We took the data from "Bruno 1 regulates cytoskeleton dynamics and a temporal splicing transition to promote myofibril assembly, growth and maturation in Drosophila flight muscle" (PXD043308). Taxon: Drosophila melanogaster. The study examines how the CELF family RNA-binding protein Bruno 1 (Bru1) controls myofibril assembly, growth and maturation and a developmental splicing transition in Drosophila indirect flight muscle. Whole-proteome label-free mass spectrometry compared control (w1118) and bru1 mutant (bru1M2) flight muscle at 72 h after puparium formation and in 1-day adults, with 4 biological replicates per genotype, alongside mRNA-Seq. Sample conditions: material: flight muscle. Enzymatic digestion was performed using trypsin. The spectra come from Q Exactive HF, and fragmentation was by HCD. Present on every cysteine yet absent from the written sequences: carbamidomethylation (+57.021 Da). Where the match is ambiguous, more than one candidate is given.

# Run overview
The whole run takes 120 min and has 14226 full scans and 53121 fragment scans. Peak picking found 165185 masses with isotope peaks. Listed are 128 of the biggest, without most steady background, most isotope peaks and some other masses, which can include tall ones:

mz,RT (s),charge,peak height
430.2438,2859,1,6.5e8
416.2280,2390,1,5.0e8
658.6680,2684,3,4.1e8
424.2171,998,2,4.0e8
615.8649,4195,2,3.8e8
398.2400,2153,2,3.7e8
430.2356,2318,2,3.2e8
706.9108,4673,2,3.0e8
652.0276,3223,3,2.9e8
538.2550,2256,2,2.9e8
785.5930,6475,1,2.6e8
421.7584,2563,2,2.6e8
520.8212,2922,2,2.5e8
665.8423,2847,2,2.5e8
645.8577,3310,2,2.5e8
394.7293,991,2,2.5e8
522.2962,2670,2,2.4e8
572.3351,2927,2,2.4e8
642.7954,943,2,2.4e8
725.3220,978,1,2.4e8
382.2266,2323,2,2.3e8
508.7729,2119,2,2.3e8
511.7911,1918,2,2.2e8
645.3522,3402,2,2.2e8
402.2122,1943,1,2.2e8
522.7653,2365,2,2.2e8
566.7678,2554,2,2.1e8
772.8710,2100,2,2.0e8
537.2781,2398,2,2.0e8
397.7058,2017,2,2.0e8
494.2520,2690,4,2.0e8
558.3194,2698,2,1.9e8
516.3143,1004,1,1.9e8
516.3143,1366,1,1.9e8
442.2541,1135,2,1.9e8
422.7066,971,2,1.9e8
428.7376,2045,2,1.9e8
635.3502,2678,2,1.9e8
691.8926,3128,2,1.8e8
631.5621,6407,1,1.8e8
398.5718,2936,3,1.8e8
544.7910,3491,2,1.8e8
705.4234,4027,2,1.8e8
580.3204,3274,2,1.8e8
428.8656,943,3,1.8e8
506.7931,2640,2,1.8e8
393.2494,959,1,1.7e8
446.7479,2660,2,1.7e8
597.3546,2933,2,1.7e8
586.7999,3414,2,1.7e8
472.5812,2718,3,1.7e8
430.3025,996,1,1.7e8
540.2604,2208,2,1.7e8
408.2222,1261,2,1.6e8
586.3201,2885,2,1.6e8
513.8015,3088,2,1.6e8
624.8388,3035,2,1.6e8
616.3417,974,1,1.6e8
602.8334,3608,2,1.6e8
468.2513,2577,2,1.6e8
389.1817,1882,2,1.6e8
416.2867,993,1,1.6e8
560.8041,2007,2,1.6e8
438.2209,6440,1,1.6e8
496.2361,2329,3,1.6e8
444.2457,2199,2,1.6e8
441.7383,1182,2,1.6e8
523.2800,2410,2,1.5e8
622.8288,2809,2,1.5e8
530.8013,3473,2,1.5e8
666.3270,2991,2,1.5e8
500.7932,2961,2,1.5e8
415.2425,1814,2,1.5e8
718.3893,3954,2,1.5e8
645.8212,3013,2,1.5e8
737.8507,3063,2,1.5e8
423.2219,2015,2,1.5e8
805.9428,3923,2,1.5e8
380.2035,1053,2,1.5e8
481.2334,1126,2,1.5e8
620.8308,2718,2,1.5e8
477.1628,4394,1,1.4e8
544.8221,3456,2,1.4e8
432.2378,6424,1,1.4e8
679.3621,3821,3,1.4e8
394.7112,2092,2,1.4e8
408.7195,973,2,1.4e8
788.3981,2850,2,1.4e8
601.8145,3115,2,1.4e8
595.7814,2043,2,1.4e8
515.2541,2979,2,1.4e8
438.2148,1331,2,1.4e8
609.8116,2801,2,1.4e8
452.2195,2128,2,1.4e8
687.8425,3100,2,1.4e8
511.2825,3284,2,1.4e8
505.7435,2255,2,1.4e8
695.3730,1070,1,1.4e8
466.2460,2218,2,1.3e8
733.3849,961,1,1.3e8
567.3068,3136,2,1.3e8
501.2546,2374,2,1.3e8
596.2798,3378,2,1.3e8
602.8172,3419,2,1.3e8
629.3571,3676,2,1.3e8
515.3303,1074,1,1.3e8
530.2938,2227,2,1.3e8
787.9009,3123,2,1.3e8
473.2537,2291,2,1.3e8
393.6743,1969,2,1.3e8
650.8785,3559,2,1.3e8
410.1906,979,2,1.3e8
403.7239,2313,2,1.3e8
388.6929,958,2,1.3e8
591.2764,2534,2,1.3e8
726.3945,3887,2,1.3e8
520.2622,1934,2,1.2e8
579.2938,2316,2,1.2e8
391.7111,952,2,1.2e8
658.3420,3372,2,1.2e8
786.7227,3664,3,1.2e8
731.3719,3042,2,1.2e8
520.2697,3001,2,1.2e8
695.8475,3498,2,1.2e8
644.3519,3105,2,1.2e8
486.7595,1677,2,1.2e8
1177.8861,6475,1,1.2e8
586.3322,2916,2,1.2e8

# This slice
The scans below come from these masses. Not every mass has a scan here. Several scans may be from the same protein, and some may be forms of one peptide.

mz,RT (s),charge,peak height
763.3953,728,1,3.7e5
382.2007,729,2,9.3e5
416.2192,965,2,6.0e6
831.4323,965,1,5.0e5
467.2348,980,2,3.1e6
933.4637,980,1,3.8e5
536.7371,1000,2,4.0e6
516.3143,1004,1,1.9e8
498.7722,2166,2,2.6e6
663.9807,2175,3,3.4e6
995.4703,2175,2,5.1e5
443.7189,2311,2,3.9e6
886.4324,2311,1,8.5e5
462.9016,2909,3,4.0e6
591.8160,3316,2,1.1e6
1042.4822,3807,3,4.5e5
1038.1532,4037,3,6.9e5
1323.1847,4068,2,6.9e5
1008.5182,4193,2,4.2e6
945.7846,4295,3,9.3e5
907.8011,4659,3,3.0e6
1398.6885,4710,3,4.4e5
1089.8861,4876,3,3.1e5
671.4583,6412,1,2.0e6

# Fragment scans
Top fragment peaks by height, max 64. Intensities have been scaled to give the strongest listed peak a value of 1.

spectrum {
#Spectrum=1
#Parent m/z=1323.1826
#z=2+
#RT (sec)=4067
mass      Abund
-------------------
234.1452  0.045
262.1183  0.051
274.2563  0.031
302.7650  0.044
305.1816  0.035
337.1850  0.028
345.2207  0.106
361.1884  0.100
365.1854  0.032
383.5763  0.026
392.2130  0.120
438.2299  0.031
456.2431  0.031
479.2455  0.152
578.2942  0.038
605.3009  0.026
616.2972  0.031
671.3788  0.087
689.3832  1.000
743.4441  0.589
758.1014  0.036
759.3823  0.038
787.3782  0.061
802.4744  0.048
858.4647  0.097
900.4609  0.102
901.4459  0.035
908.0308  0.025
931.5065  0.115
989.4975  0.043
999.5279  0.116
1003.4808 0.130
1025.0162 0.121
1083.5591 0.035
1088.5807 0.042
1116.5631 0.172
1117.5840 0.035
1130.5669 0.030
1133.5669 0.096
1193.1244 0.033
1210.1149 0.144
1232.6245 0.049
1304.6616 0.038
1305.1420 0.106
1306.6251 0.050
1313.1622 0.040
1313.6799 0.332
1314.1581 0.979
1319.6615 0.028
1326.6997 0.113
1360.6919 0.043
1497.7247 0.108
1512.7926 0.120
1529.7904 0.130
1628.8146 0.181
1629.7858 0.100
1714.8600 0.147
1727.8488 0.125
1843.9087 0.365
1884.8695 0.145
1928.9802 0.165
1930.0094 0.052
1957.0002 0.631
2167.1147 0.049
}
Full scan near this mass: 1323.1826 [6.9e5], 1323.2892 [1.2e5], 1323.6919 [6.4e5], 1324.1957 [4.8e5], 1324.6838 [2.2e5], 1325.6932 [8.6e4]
Labelled peaks: 234.15 y2, 305.18 y3, 392.21 y4, 479.25 y5, 689.38 y7, 802.47 y8, 931.51 y9, 1133.57 y11, 1232.62 y12, 1319.66 y13, 1529.79 y15, 262.12 b2, 361.19 b3, 1003.48 b8, 1116.56 b9, 1326.70 b11, 1512.79 b13, 1714.86 b15, 1843.91 b16, 1957.00 b17, 2167.11 b19, 671.38 y7-H2O, 1928.98 a17, 1314.16 precursor-H2O 2+, 456.24 internal PLSSA
Best match: NFVVEEERLPISVSDEIPLSSASK - 99%
Source protein: 205 kDa microtubule-associated protein (Map205, P23226)

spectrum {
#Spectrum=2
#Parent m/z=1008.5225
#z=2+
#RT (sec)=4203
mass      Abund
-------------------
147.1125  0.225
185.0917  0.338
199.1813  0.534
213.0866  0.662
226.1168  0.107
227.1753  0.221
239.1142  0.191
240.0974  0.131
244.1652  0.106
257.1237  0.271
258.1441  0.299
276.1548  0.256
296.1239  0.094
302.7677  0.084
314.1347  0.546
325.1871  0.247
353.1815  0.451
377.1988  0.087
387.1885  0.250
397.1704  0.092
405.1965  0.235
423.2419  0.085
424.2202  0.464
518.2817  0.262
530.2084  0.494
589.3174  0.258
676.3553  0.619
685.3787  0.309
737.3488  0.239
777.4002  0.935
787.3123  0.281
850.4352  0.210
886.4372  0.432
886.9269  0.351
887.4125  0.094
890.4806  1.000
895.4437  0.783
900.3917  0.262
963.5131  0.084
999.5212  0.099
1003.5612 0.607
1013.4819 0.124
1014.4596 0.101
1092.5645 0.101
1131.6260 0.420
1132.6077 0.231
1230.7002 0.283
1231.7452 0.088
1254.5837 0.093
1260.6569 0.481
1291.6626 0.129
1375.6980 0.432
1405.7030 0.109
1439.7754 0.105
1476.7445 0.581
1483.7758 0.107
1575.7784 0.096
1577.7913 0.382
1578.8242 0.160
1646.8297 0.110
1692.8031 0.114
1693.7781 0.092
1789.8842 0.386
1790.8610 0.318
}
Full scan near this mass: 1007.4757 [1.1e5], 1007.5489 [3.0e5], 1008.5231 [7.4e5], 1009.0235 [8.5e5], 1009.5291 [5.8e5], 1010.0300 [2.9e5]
Labelled peaks: 147.11 y1, 276.15 y2, 405.20 y3, 518.28 y4, 589.32 y5, 676.36 y6, 777.40 y7, 890.48 y8, 1003.56 y9, 1131.63 y10, 1260.66 y11, 1375.70 y12, 1476.74 y13, 1577.79 y14, 1692.80 y15, 1789.88 y16, 895.44 y16 2+, 227.18 b2, 1013.48 b9, 258.14 y2-H2O, 387.19 y3-H2O, 886.44 y16-H2O 2+, 886.93 y16-NH3 2+, 199.18 a2, 999.52 precursor-H2O 2+, 185.09 internal PD-CO, 213.09 internal PD, 296.12 internal PDT-H2O, 314.13 internal PDT, 530.21 internal PDTTD
Best match: LLPDTTDEQLLTSALEEK - 99%
Source protein: 205 kDa microtubule-associated protein (Map205, P23226)

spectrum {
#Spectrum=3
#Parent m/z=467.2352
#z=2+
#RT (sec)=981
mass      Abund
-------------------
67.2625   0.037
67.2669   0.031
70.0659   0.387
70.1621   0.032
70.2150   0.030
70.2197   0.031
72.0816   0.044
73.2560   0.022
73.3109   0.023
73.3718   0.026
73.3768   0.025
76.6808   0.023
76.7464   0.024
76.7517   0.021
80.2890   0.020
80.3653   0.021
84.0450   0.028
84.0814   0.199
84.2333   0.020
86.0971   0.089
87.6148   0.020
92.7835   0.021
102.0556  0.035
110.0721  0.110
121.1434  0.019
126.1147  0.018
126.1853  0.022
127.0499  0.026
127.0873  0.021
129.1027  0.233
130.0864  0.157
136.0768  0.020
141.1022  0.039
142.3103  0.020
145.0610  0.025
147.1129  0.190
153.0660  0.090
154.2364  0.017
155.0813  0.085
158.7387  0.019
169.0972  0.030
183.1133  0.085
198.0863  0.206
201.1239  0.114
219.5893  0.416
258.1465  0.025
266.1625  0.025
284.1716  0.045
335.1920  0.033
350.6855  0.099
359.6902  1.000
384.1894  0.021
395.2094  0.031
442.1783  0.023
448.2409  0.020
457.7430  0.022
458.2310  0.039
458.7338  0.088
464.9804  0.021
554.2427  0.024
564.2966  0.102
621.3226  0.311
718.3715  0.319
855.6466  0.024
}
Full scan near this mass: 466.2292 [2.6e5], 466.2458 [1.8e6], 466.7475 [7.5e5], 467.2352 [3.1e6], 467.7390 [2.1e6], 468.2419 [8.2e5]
Labelled peaks: 147.11 y1, 335.19 y3, 564.30 y6, 621.32 y7, 718.37 y8, 359.69 y8 2+, 395.21 y9 2+, 145.06 b2, 129.10 y1-H2O, 130.09 y1-NH3, 350.69 y8-H2O 2+, 127.05 b2-H2O, 198.09 b3-H2O, 458.23 precursor-H2O 2+, 127.09 internal PG-CO, 141.10 internal AP-CO, 155.08 internal PG, 169.10 internal AP, 384.19 internal PGSAA, 70.07 imm P, 84.08 imm K-NH3
Best match: GSAPGSAASTK - 99%
Source protein: 205 kDa microtubule-associated protein (Map205, P23226)

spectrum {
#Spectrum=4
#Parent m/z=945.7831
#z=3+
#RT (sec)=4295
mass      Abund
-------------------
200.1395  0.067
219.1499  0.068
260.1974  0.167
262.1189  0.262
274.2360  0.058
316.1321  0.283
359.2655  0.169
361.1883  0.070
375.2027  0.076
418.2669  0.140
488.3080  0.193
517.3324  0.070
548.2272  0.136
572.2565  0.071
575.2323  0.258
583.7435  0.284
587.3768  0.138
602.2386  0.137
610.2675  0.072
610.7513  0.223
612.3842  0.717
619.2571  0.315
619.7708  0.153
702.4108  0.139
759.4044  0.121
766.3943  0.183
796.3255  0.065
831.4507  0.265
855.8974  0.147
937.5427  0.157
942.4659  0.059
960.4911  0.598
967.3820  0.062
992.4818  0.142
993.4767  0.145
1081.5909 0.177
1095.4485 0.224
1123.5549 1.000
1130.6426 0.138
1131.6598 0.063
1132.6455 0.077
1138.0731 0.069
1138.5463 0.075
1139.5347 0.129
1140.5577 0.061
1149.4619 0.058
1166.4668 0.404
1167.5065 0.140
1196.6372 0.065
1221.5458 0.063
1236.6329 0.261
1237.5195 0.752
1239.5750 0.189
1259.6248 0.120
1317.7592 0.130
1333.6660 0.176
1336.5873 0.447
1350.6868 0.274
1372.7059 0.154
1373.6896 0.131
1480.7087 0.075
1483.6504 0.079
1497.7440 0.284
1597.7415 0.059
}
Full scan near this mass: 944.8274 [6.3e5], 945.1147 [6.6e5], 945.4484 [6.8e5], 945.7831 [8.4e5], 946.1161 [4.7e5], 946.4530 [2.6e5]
Labelled peaks: 260.20 y2, 359.27 y3, 488.31 y4, 587.38 y5, 702.41 y6, 831.45 y7, 960.49 y8, 1123.55 y9, 1236.63 y10, 1350.69 y11, 1497.74 y12, 796.33 b7, 967.38 b9, 1095.45 b11, 548.23 b11 2+, 1166.47 b12, 583.74 b12 2+, 1237.52 b13, 619.26 b13 2+, 1336.59 b14, 1483.65 b15, 855.90 b17 2+, 942.47 y8-H2O, 1333.67 y11-NH3, 1480.71 y12-NH3, 1149.46 b12-NH3, 575.23 b12-NH3 2+, 610.27 b13-H2O 2+, 610.75 b13-NH3 2+, 262.12 internal FN, 361.19 internal VFN, 375.20 internal FNL
Best match: DSDNQVHGNGAAAVFNLYEEDVEVIK via the M+2 peak - 99%
Source protein: 205 kDa microtubule-associated protein (Map205, P23226)

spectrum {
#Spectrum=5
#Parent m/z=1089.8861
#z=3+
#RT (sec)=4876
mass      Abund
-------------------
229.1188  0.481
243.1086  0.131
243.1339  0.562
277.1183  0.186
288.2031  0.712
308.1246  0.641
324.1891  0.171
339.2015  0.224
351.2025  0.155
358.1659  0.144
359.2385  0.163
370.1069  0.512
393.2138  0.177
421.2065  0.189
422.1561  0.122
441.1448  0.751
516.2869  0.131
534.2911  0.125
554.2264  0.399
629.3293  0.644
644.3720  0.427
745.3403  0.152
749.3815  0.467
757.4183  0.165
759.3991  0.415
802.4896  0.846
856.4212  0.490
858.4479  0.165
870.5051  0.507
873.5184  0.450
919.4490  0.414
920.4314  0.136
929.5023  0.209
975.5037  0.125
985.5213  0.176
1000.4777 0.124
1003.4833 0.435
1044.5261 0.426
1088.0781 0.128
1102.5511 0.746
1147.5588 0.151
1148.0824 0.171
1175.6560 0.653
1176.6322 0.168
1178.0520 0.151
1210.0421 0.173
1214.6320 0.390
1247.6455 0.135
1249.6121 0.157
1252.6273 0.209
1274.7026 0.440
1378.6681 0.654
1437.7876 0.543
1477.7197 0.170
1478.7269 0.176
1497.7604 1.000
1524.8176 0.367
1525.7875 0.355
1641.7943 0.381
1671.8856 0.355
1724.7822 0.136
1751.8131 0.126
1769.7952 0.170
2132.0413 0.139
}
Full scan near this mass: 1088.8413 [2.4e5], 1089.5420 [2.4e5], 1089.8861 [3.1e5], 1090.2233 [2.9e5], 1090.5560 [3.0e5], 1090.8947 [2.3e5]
Labelled peaks: 351.20 y3, 802.49 y7, 873.52 y8, 1175.66 y11, 1274.70 y12, 1088.08 y20 2+, 1252.63 y23 2+, 243.13 b2, 324.19 b3-H2O, 745.34 b6-H2O
Best match: ELVEEYTLDPESHFFGVVSSQAPLQLFGK via the M+1 peak - 90%
Source protein: 205 kDa microtubule-associated protein (Map205, P23226)

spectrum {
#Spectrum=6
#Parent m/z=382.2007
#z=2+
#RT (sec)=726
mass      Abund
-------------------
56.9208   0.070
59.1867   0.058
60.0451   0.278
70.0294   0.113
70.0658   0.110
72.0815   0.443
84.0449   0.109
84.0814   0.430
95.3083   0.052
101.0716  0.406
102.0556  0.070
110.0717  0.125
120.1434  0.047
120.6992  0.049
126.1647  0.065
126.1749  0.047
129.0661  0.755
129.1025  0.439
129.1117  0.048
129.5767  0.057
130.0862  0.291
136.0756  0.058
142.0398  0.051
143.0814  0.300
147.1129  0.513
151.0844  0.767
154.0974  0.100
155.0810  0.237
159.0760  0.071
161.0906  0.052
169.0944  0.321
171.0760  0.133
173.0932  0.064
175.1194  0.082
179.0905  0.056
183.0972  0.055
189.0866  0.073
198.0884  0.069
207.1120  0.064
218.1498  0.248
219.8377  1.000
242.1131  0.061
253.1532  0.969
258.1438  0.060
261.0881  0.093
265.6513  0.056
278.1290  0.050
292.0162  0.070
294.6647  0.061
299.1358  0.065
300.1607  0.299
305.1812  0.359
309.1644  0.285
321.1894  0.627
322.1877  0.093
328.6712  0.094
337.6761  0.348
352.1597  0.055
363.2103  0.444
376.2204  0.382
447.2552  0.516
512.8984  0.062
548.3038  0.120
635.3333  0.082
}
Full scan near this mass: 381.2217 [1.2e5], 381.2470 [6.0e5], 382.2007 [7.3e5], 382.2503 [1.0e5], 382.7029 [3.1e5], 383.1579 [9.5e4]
Labelled peaks: 147.11 y1, 218.15 y2, 305.18 y3, 376.22 y4, 447.26 y5, 548.30 y6, 635.33 y7, 129.07 b2, 129.10 y1-H2O, 130.09 y1-NH3, 265.65 y6-H2O 2+, 309.16 y7-H2O 2+, 337.68 y8-H2O 2+, 198.09 b3-H2O, 299.14 b4-H2O, 101.07 a2, 60.05 imm S, 84.08 imm K-NH3
Best match: AGSTAASAK - 99%
Source protein: 205 kDa microtubule-associated protein (Map205, P23226)

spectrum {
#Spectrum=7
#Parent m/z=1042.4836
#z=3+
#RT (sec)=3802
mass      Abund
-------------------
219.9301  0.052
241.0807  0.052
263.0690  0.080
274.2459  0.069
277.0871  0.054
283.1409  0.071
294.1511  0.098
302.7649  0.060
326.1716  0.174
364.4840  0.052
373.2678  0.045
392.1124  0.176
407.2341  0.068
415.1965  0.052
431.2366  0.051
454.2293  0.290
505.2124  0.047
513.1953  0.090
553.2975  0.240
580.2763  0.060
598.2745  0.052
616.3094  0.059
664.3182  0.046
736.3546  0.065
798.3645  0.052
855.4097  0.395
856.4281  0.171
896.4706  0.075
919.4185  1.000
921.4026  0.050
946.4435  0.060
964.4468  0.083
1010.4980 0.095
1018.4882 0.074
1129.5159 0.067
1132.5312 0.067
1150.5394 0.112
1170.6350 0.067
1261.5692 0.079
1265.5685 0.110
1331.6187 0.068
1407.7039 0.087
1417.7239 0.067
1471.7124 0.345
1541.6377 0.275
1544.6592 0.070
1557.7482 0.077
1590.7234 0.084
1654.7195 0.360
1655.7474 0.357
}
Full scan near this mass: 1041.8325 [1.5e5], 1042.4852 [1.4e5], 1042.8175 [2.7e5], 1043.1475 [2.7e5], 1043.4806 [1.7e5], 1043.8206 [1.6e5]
Labelled peaks: 294.15 y2, 407.23 y3, 919.42 y8, 1018.49 y9, 1261.57 y11, 1471.71 y13, 736.35 y13 2+, 580.28 b5, 964.45 b9, 1150.54 b11, 1265.57 b12, 1541.64 b14, 1654.72 b15, 1129.52 y10-NH3, 946.44 b9-H2O, 1132.53 b11-H2O, 1590.72 b15-CH4SO, 263.07 internal DM(ox), 277.09 internal M(ox)E, 326.17 internal PLD, 392.11 internal DM(ox)E, 454.23 internal PLDQ, 513.20 internal PNDAD, 553.30 internal PLDQV
Best match: DVLDHGPETSVDM(ox)ELPLDQVPNDADIM(ox)K - 90%
Source protein: 205 kDa microtubule-associated protein (Map205, P23226)

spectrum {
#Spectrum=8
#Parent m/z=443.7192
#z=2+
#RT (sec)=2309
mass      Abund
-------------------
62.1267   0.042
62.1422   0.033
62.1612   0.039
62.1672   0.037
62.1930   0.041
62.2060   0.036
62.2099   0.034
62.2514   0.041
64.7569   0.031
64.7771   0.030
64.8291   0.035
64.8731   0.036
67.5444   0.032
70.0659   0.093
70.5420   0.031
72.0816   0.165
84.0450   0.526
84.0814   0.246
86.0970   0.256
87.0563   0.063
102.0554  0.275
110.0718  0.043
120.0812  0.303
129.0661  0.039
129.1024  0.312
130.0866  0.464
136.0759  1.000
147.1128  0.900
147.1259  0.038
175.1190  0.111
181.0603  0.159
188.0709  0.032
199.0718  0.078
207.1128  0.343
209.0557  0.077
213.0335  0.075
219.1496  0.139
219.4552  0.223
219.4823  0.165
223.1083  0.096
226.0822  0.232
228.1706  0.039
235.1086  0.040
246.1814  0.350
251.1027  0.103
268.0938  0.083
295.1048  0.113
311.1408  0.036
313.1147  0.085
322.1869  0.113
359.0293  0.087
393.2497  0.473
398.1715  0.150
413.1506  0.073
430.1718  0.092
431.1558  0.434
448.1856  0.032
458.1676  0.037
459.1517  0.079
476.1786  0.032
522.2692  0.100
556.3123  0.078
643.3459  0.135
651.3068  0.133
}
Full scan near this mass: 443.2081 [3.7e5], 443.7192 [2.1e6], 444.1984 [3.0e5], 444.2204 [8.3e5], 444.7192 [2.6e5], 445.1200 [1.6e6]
Labelled peaks: 147.11 y1, 246.18 y2, 393.25 y3, 556.31 y4, 643.35 y5, 129.10 y1-H2O, 130.09 y1-NH3, 228.17 y2-H2O, 226.08 b2-H2O, 313.11 b3-H2O, 476.18 b4-H2O, 102.06 a1, 223.11 internal SY-CO, 251.10 internal SY, 311.14 internal YF, 398.17 internal SYF, 72.08 imm V, 84.05 imm E-H2O, 84.08 imm K-NH3, 87.06 imm N, 120.08 imm F, 136.08 imm Y
Best match: ENSYFVK - 98%
Source protein: 205 kDa microtubule-associated protein (Map205, P23226)

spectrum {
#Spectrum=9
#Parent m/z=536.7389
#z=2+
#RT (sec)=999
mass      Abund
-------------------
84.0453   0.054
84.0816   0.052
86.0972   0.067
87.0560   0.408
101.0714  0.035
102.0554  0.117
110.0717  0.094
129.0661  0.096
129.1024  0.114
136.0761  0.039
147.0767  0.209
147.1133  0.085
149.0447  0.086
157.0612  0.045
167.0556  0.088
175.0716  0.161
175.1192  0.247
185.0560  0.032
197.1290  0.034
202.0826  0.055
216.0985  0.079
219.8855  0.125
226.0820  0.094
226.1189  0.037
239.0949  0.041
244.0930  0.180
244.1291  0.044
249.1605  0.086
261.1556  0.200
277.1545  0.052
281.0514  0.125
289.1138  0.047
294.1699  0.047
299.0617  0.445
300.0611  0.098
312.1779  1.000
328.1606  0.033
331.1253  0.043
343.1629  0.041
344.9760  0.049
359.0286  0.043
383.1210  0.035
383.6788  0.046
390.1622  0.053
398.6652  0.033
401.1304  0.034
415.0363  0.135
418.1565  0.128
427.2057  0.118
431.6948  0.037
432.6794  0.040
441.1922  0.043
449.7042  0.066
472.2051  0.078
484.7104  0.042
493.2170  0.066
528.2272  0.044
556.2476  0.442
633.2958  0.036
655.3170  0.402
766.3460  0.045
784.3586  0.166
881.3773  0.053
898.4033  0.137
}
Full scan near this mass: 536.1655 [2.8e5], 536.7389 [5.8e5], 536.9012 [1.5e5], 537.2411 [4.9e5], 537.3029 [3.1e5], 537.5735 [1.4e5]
Labelled peaks: 175.12 y1, 312.18 y2, 427.21 y3, 556.25 y4, 655.32 y5, 328.16 y5 2+, 784.36 y6, 898.40 y7, 449.70 y7 2+, 493.22 y8 2+, 175.07 b2, 289.11 b3, 418.16 b4, 294.17 y2-H2O, 766.35 y6-H2O, 383.68 y6-H2O 2+, 881.38 y7-NH3, 441.19 y7-NH3 2+, 484.71 y8-NH3 2+, 157.06 b2-H2O, 401.13 b4-NH3, 147.08 a2, 390.16 a4, 528.23 precursor-NH3 2+, 202.08 internal SN, 216.10 internal NE-CO, 226.08 internal NE-H2O, 244.09 internal NE, 331.13 internal SNE, 343.16 internal NEV, 472.21 internal NEVE, 84.05 imm E-H2O, 87.06 imm N, 102.06 imm E, 110.07 imm H
Best match: SSNEVEDHR - 99%
Source protein: 205 kDa microtubule-associated protein (Map205, P23226)

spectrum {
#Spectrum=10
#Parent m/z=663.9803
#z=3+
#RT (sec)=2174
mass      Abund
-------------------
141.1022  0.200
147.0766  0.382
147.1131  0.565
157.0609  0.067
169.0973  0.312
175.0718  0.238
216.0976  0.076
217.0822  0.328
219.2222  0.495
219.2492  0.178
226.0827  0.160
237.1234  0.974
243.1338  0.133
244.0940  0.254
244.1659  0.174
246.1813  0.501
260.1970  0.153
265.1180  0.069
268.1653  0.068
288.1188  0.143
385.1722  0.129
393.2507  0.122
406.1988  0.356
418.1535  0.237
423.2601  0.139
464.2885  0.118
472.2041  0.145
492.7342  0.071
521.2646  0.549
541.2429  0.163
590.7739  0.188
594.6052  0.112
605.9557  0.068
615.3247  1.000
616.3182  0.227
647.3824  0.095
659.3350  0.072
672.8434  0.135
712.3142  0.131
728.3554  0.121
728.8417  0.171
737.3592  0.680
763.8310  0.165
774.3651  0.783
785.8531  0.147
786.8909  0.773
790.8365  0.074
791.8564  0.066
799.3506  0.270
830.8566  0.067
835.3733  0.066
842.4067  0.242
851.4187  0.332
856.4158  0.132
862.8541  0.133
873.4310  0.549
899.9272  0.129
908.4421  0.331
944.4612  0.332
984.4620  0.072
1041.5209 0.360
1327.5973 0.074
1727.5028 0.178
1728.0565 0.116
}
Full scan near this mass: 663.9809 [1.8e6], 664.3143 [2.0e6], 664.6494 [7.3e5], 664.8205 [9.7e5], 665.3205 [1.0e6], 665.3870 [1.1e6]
Against scan 9, this peptide measures about 917.46 Da heavier. Shared peaks include that scan's b2 and b4. Shifted by that mass, divided by the ion's charge: scan 9's y5 2+ to 786.89 (y13 2+ here), y7 2+ to 908.44 (y15 2+ here).
Labelled peaks: 147.11 y1, 246.18 y2, 393.25 y3, 464.29 y4, 615.32 y10 2+, 672.84 y11 2+, 737.36 y12 2+, 786.89 y13 2+, 851.42 y14 2+, 908.44 y15 2+, 175.07 b2, 418.15 b4, 763.83 b13 2+, 799.35 b14 2+, 728.36 y12-H2O 2+, 728.84 y12-NH3 2+, 842.41 y14-H2O 2+, 899.93 y15-NH3 2+, 157.06 b2-H2O, 790.84 b14-NH3 2+, 147.08 a2, 216.10 internal NE-CO, 217.08 internal SE, 226.08 internal NE-H2O, 244.09 internal NE, 472.20 internal NEVE
Best match: SSNEVEDHRSEQQAFVK - 99%
Source protein: 205 kDa microtubule-associated protein (Map205, P23226)

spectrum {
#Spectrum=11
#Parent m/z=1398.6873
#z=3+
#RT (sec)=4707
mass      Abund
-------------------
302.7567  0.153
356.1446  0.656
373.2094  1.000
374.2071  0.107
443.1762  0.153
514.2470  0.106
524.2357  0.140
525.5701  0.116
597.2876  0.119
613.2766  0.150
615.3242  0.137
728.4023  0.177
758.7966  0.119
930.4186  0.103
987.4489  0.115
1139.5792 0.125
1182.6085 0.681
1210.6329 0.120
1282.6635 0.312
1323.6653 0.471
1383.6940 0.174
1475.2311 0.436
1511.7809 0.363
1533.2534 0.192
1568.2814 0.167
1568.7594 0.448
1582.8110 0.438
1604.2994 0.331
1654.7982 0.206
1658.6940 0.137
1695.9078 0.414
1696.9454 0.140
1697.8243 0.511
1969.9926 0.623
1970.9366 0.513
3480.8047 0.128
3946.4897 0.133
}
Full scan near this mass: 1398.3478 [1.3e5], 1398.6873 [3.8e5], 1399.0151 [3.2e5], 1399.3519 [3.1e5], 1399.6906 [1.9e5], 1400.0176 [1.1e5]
Labelled peaks: 373.21 y3, 615.32 y5, 728.40 y6, 1182.61 y10, 1511.78 y13, 1582.81 y14, 1695.91 y15, 1282.66 y22 2+, 1475.23 y26 2+, 1568.28 y28 2+, 1697.82 y31 2+, 613.28 b6, 987.45 b10, 356.14 internal PEE, 443.18 internal PEES
Best match: SVAPEESVSTAADGQSISQFDEYVIASNKPLEDILEPEK via the M+1 peak - 90%
Source protein: 205 kDa microtubule-associated protein (Map205, P23226)

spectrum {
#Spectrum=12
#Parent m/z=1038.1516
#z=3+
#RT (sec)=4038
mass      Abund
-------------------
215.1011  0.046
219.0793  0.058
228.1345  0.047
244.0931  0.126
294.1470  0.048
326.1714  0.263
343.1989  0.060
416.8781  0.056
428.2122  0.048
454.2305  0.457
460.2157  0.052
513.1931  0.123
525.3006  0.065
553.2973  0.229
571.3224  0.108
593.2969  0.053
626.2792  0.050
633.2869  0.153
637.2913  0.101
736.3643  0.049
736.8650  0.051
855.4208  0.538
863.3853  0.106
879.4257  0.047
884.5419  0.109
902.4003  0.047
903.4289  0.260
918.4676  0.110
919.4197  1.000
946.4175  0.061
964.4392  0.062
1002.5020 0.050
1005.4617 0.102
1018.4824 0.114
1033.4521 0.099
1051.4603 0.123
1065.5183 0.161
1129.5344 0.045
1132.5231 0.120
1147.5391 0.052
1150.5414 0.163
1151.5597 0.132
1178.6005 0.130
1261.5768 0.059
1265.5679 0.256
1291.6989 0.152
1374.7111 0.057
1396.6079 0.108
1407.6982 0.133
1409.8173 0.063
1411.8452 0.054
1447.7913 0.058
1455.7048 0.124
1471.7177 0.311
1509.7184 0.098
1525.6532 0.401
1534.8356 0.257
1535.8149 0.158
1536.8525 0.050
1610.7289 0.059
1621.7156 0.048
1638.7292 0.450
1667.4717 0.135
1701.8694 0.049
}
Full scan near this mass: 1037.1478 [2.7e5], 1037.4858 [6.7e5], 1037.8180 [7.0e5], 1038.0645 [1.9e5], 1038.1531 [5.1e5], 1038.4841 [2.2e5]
Labelled peaks: 294.15 y2, 593.30 y5, 919.42 y8, 460.22 y8 2+, 1018.48 y9, 1261.58 y11, 1471.72 y13, 736.36 y13 2+, 215.10 b2, 637.29 b6, 863.39 b8, 964.44 b9, 1051.46 b10, 1150.54 b11, 1265.57 b12, 633.29 b12 2+, 1396.61 b13, 1525.65 b14, 1638.73 b15, 855.42 y8-CH4SO, 902.40 y8-NH3, 428.21 y8-CH4SO 2+, 1129.53 y10-NH3, 946.42 b9-H2O, 1033.45 b10-H2O, 1132.52 b11-H2O, 1610.73 a15, 228.13 internal QV, 244.09 internal DQ, 326.17 internal PLD, 454.23 internal PLDQ, 513.19 internal PNDAD, 553.30 internal PLDQV, 626.28 internal PNDADI, 736.87 y13 2+ M+1
Best match: DVLDHGPETSVDMELPLDQVPNDADIM(ox)K via the M+3 peak - 99%
Source protein: 205 kDa microtubule-associated protein (Map205, P23226)

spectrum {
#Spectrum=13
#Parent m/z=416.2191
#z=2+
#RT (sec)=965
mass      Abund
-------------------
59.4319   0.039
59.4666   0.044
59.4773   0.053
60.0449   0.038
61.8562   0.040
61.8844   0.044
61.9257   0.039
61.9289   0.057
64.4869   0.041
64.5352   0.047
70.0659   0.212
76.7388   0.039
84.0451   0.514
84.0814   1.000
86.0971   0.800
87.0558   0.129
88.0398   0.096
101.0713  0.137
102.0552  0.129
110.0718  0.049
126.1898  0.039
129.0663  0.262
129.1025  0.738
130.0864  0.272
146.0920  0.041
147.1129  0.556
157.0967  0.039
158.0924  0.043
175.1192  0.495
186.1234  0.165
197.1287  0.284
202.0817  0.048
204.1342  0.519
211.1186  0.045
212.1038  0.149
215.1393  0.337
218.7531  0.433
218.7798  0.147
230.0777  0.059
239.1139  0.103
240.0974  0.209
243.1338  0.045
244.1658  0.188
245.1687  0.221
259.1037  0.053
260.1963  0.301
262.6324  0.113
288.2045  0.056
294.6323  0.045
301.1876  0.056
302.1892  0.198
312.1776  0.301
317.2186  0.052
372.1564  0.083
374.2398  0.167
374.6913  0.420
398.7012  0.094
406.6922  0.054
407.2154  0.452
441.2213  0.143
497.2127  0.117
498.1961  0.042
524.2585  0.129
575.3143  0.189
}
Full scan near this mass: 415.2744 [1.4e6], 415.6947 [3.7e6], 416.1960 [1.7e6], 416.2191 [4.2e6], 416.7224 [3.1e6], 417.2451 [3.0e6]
Labelled peaks: 147.11 y1, 204.13 y2, 317.22 y3, 374.24 y4, 575.31 y6, 129.10 y1-H2O, 130.09 y1-NH3, 186.12 y2-H2O, 239.11 b2-H2O, 240.10 b2-NH3, 497.21 b5-H2O, 498.20 b5-NH3, 101.07 a1, 407.22 precursor-H2O 2+, 259.10 internal SNG, 60.04 imm S, 84.05 imm Q-NH3, 84.08 imm K-NH3, 86.10 imm L/I, 87.06 imm N
Best match: QQSNGLGK - 99%
Source protein: 205 kDa microtubule-associated protein (Map205, P23226)

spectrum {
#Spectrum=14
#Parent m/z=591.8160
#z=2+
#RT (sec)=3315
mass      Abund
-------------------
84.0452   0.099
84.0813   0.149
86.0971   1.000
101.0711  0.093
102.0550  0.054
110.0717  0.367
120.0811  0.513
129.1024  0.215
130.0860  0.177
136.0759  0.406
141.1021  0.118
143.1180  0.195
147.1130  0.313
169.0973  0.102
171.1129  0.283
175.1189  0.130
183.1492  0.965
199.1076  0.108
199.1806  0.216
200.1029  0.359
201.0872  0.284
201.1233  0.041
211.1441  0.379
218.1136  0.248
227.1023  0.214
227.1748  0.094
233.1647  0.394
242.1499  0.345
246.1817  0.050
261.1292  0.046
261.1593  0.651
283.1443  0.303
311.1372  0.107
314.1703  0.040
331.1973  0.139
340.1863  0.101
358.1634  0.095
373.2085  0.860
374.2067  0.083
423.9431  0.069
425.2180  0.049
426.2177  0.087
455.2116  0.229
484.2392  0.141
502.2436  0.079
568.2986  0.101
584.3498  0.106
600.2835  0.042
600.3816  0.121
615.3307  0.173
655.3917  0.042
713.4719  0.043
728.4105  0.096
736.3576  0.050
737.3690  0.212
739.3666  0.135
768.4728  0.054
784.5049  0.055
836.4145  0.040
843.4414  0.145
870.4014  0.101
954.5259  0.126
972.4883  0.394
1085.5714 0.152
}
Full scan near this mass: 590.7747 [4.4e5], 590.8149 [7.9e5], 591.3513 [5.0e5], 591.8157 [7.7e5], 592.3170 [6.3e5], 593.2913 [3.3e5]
Labelled peaks: 147.11 y1, 373.21 y3, 502.24 y4, 615.33 y5, 728.41 y6, 843.44 y7, 972.49 y8, 1085.57 y9, 211.14 b2, 340.19 b3, 455.21 b4, 568.30 b5, 129.10 y1-H2O, 130.09 y1-NH3, 484.24 y4-H2O, 183.15 a2, 199.11 internal EP-CO, 199.18 internal IL-CO, 227.10 internal EP, 227.17 internal IL, 358.16 internal LED, 84.05 imm E-H2O, 84.08 imm K-NH3, 86.10 imm L/I, 102.06 imm E
Best match: PLEDILEPEK - 99%
Source protein: 205 kDa microtubule-associated protein (Map205, P23226)

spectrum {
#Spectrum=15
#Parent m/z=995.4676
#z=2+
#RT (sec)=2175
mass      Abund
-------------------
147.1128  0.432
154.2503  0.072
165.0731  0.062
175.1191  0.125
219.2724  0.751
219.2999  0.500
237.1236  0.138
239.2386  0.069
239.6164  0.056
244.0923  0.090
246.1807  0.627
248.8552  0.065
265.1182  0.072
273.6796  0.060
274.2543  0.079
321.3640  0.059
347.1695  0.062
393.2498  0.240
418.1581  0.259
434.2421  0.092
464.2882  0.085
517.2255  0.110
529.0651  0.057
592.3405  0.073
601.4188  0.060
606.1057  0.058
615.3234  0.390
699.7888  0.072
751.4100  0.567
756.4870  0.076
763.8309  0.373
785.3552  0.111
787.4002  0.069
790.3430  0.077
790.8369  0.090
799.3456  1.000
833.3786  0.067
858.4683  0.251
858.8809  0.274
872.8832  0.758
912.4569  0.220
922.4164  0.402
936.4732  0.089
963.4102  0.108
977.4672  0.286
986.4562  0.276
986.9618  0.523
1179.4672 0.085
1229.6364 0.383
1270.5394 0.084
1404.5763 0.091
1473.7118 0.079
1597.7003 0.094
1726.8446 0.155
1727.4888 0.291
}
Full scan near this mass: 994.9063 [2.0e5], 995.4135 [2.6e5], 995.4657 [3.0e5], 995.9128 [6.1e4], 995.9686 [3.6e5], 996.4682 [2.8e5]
Same neutral mass as scan 10, at another charge and at about the same time. The peaks in common include scan 10's b4, b13 2+, b14 2+, y1, y2, y3, y4 and y10 2+.
Labelled peaks: 147.11 y1, 246.18 y2, 393.25 y3, 464.29 y4, 592.34 y5, 936.47 y8, 1229.64 y10, 615.32 y10 2+, 1473.71 y12, 418.16 b4, 517.23 b5, 1270.54 b11, 699.79 b12 2+, 763.83 b13 2+, 1597.70 b14, 799.35 b14 2+, 872.88 b15 2+, 922.42 b16 2+, 790.34 b14-H2O 2+, 790.84 b14-NH3 2+, 986.46 precursor-H2O 2+, 986.96 precursor-NH3 2+, 244.09 internal NE, 347.17 internal QAF
Best match: SSNEVEDHRSEQQAFVK - 99%
Source protein: 205 kDa microtubule-associated protein (Map205, P23226)

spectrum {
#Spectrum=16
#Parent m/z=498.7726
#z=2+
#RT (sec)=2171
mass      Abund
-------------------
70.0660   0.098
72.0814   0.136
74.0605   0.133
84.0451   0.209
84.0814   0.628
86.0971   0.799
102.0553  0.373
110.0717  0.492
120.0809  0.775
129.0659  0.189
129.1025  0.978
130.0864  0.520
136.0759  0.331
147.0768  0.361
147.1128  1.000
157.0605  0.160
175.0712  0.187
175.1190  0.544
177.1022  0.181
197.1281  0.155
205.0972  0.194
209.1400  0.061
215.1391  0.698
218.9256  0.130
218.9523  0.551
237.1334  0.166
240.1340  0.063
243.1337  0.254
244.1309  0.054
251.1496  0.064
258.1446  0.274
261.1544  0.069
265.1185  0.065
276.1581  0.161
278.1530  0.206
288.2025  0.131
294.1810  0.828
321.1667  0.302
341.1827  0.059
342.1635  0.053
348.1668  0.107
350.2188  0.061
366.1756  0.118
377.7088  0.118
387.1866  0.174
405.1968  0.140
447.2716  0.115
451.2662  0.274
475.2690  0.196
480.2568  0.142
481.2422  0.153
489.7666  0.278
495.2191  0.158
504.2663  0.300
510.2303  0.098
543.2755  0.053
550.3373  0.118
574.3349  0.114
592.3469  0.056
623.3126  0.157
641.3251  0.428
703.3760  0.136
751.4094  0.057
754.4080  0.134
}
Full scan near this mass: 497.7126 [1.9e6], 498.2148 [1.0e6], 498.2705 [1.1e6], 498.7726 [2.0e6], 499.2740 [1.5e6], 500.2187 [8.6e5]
Labelled peaks: 147.11 y1, 276.16 y2, 405.20 y3, 504.27 y4, 641.33 y5, 321.17 y5 2+, 754.41 y6, 377.71 y6 2+, 243.13 b2, 592.35 b5, 129.10 y1-H2O, 130.09 y1-NH3, 258.14 y2-H2O, 387.19 y3-H2O, 623.31 y5-H2O, 475.27 b4-H2O, 574.33 b5-H2O, 703.38 b6-H2O, 102.06 a1, 215.14 a2, 489.77 precursor-H2O 2+, 209.14 internal HV-CO, 237.13 internal HV, 251.15 internal IH, 348.17 internal HVE-H2O, 350.22 internal IHV, 366.18 internal HVE, 495.22 internal HVEE, 72.08 imm V, 84.05 imm E-H2O, 84.08 imm K-NH3, 86.10 imm L/I, 110.07 imm H
Best match: ELIHVEEK - 99%
Source protein: 205 kDa microtubule-associated protein (Map205, P23226)

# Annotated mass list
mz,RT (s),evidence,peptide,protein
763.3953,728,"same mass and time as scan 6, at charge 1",AGSTAASAK,Map205
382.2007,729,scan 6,AGSTAASAK,Map205
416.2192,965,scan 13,QQSNGLGK,Map205
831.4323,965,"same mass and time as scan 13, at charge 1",QQSNGLGK,Map205
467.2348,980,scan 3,GSAPGSAASTK,Map205
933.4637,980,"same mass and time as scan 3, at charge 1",GSAPGSAASTK,Map205
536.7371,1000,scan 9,SSNEVEDHR,Map205
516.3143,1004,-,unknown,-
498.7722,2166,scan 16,ELIHVEEK,Map205
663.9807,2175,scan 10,SSNEVEDHRSEQQAFVK,Map205
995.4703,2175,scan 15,SSNEVEDHRSEQQAFVK,Map205
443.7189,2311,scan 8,ENSYFVK,Map205
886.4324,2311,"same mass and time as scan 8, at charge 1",ENSYFVK,Map205
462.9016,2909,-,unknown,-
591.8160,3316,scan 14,PLEDILEPEK,Map205
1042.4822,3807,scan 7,DVLDHGPETSVDM(ox)ELPLDQVPNDADIM(ox)K,Map205
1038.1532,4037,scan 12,DVLDHGPETSVDMELPLDQVPNDADIM(ox)K via the M+3 peak,Map205
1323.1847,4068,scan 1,NFVVEEERLPISVSDEIPLSSASK,Map205
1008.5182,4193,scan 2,LLPDTTDEQLLTSALEEK,Map205
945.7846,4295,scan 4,DSDNQVHGNGAAAVFNLYEEDVEVIK via the M+2 peak,Map205
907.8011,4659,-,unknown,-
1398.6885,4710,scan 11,SVAPEESVSTAADGQSISQFDEYVIASNKPLEDILEPEK via the M+1 peak,Map205
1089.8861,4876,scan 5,ELVEEYTLDPESHFFGVVSSQAPLQLFGK via the M+1 peak,Map205
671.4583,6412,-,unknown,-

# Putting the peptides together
- Scans 1, 2, 3, 4, 5, 6, 7, 8, 9, 10, 11, 12, 13, 14, 15 and 16: 14 peptides of 205 kDa microtubule-associated protein (Map205, P23226). These scans cover residues 96-121, 221-227, 345-372, 402-409, 532-560, 652-668, 690-713, 716-733, 736-774, 808-816, 961-971 and 1018-1025 of its 1185 residues.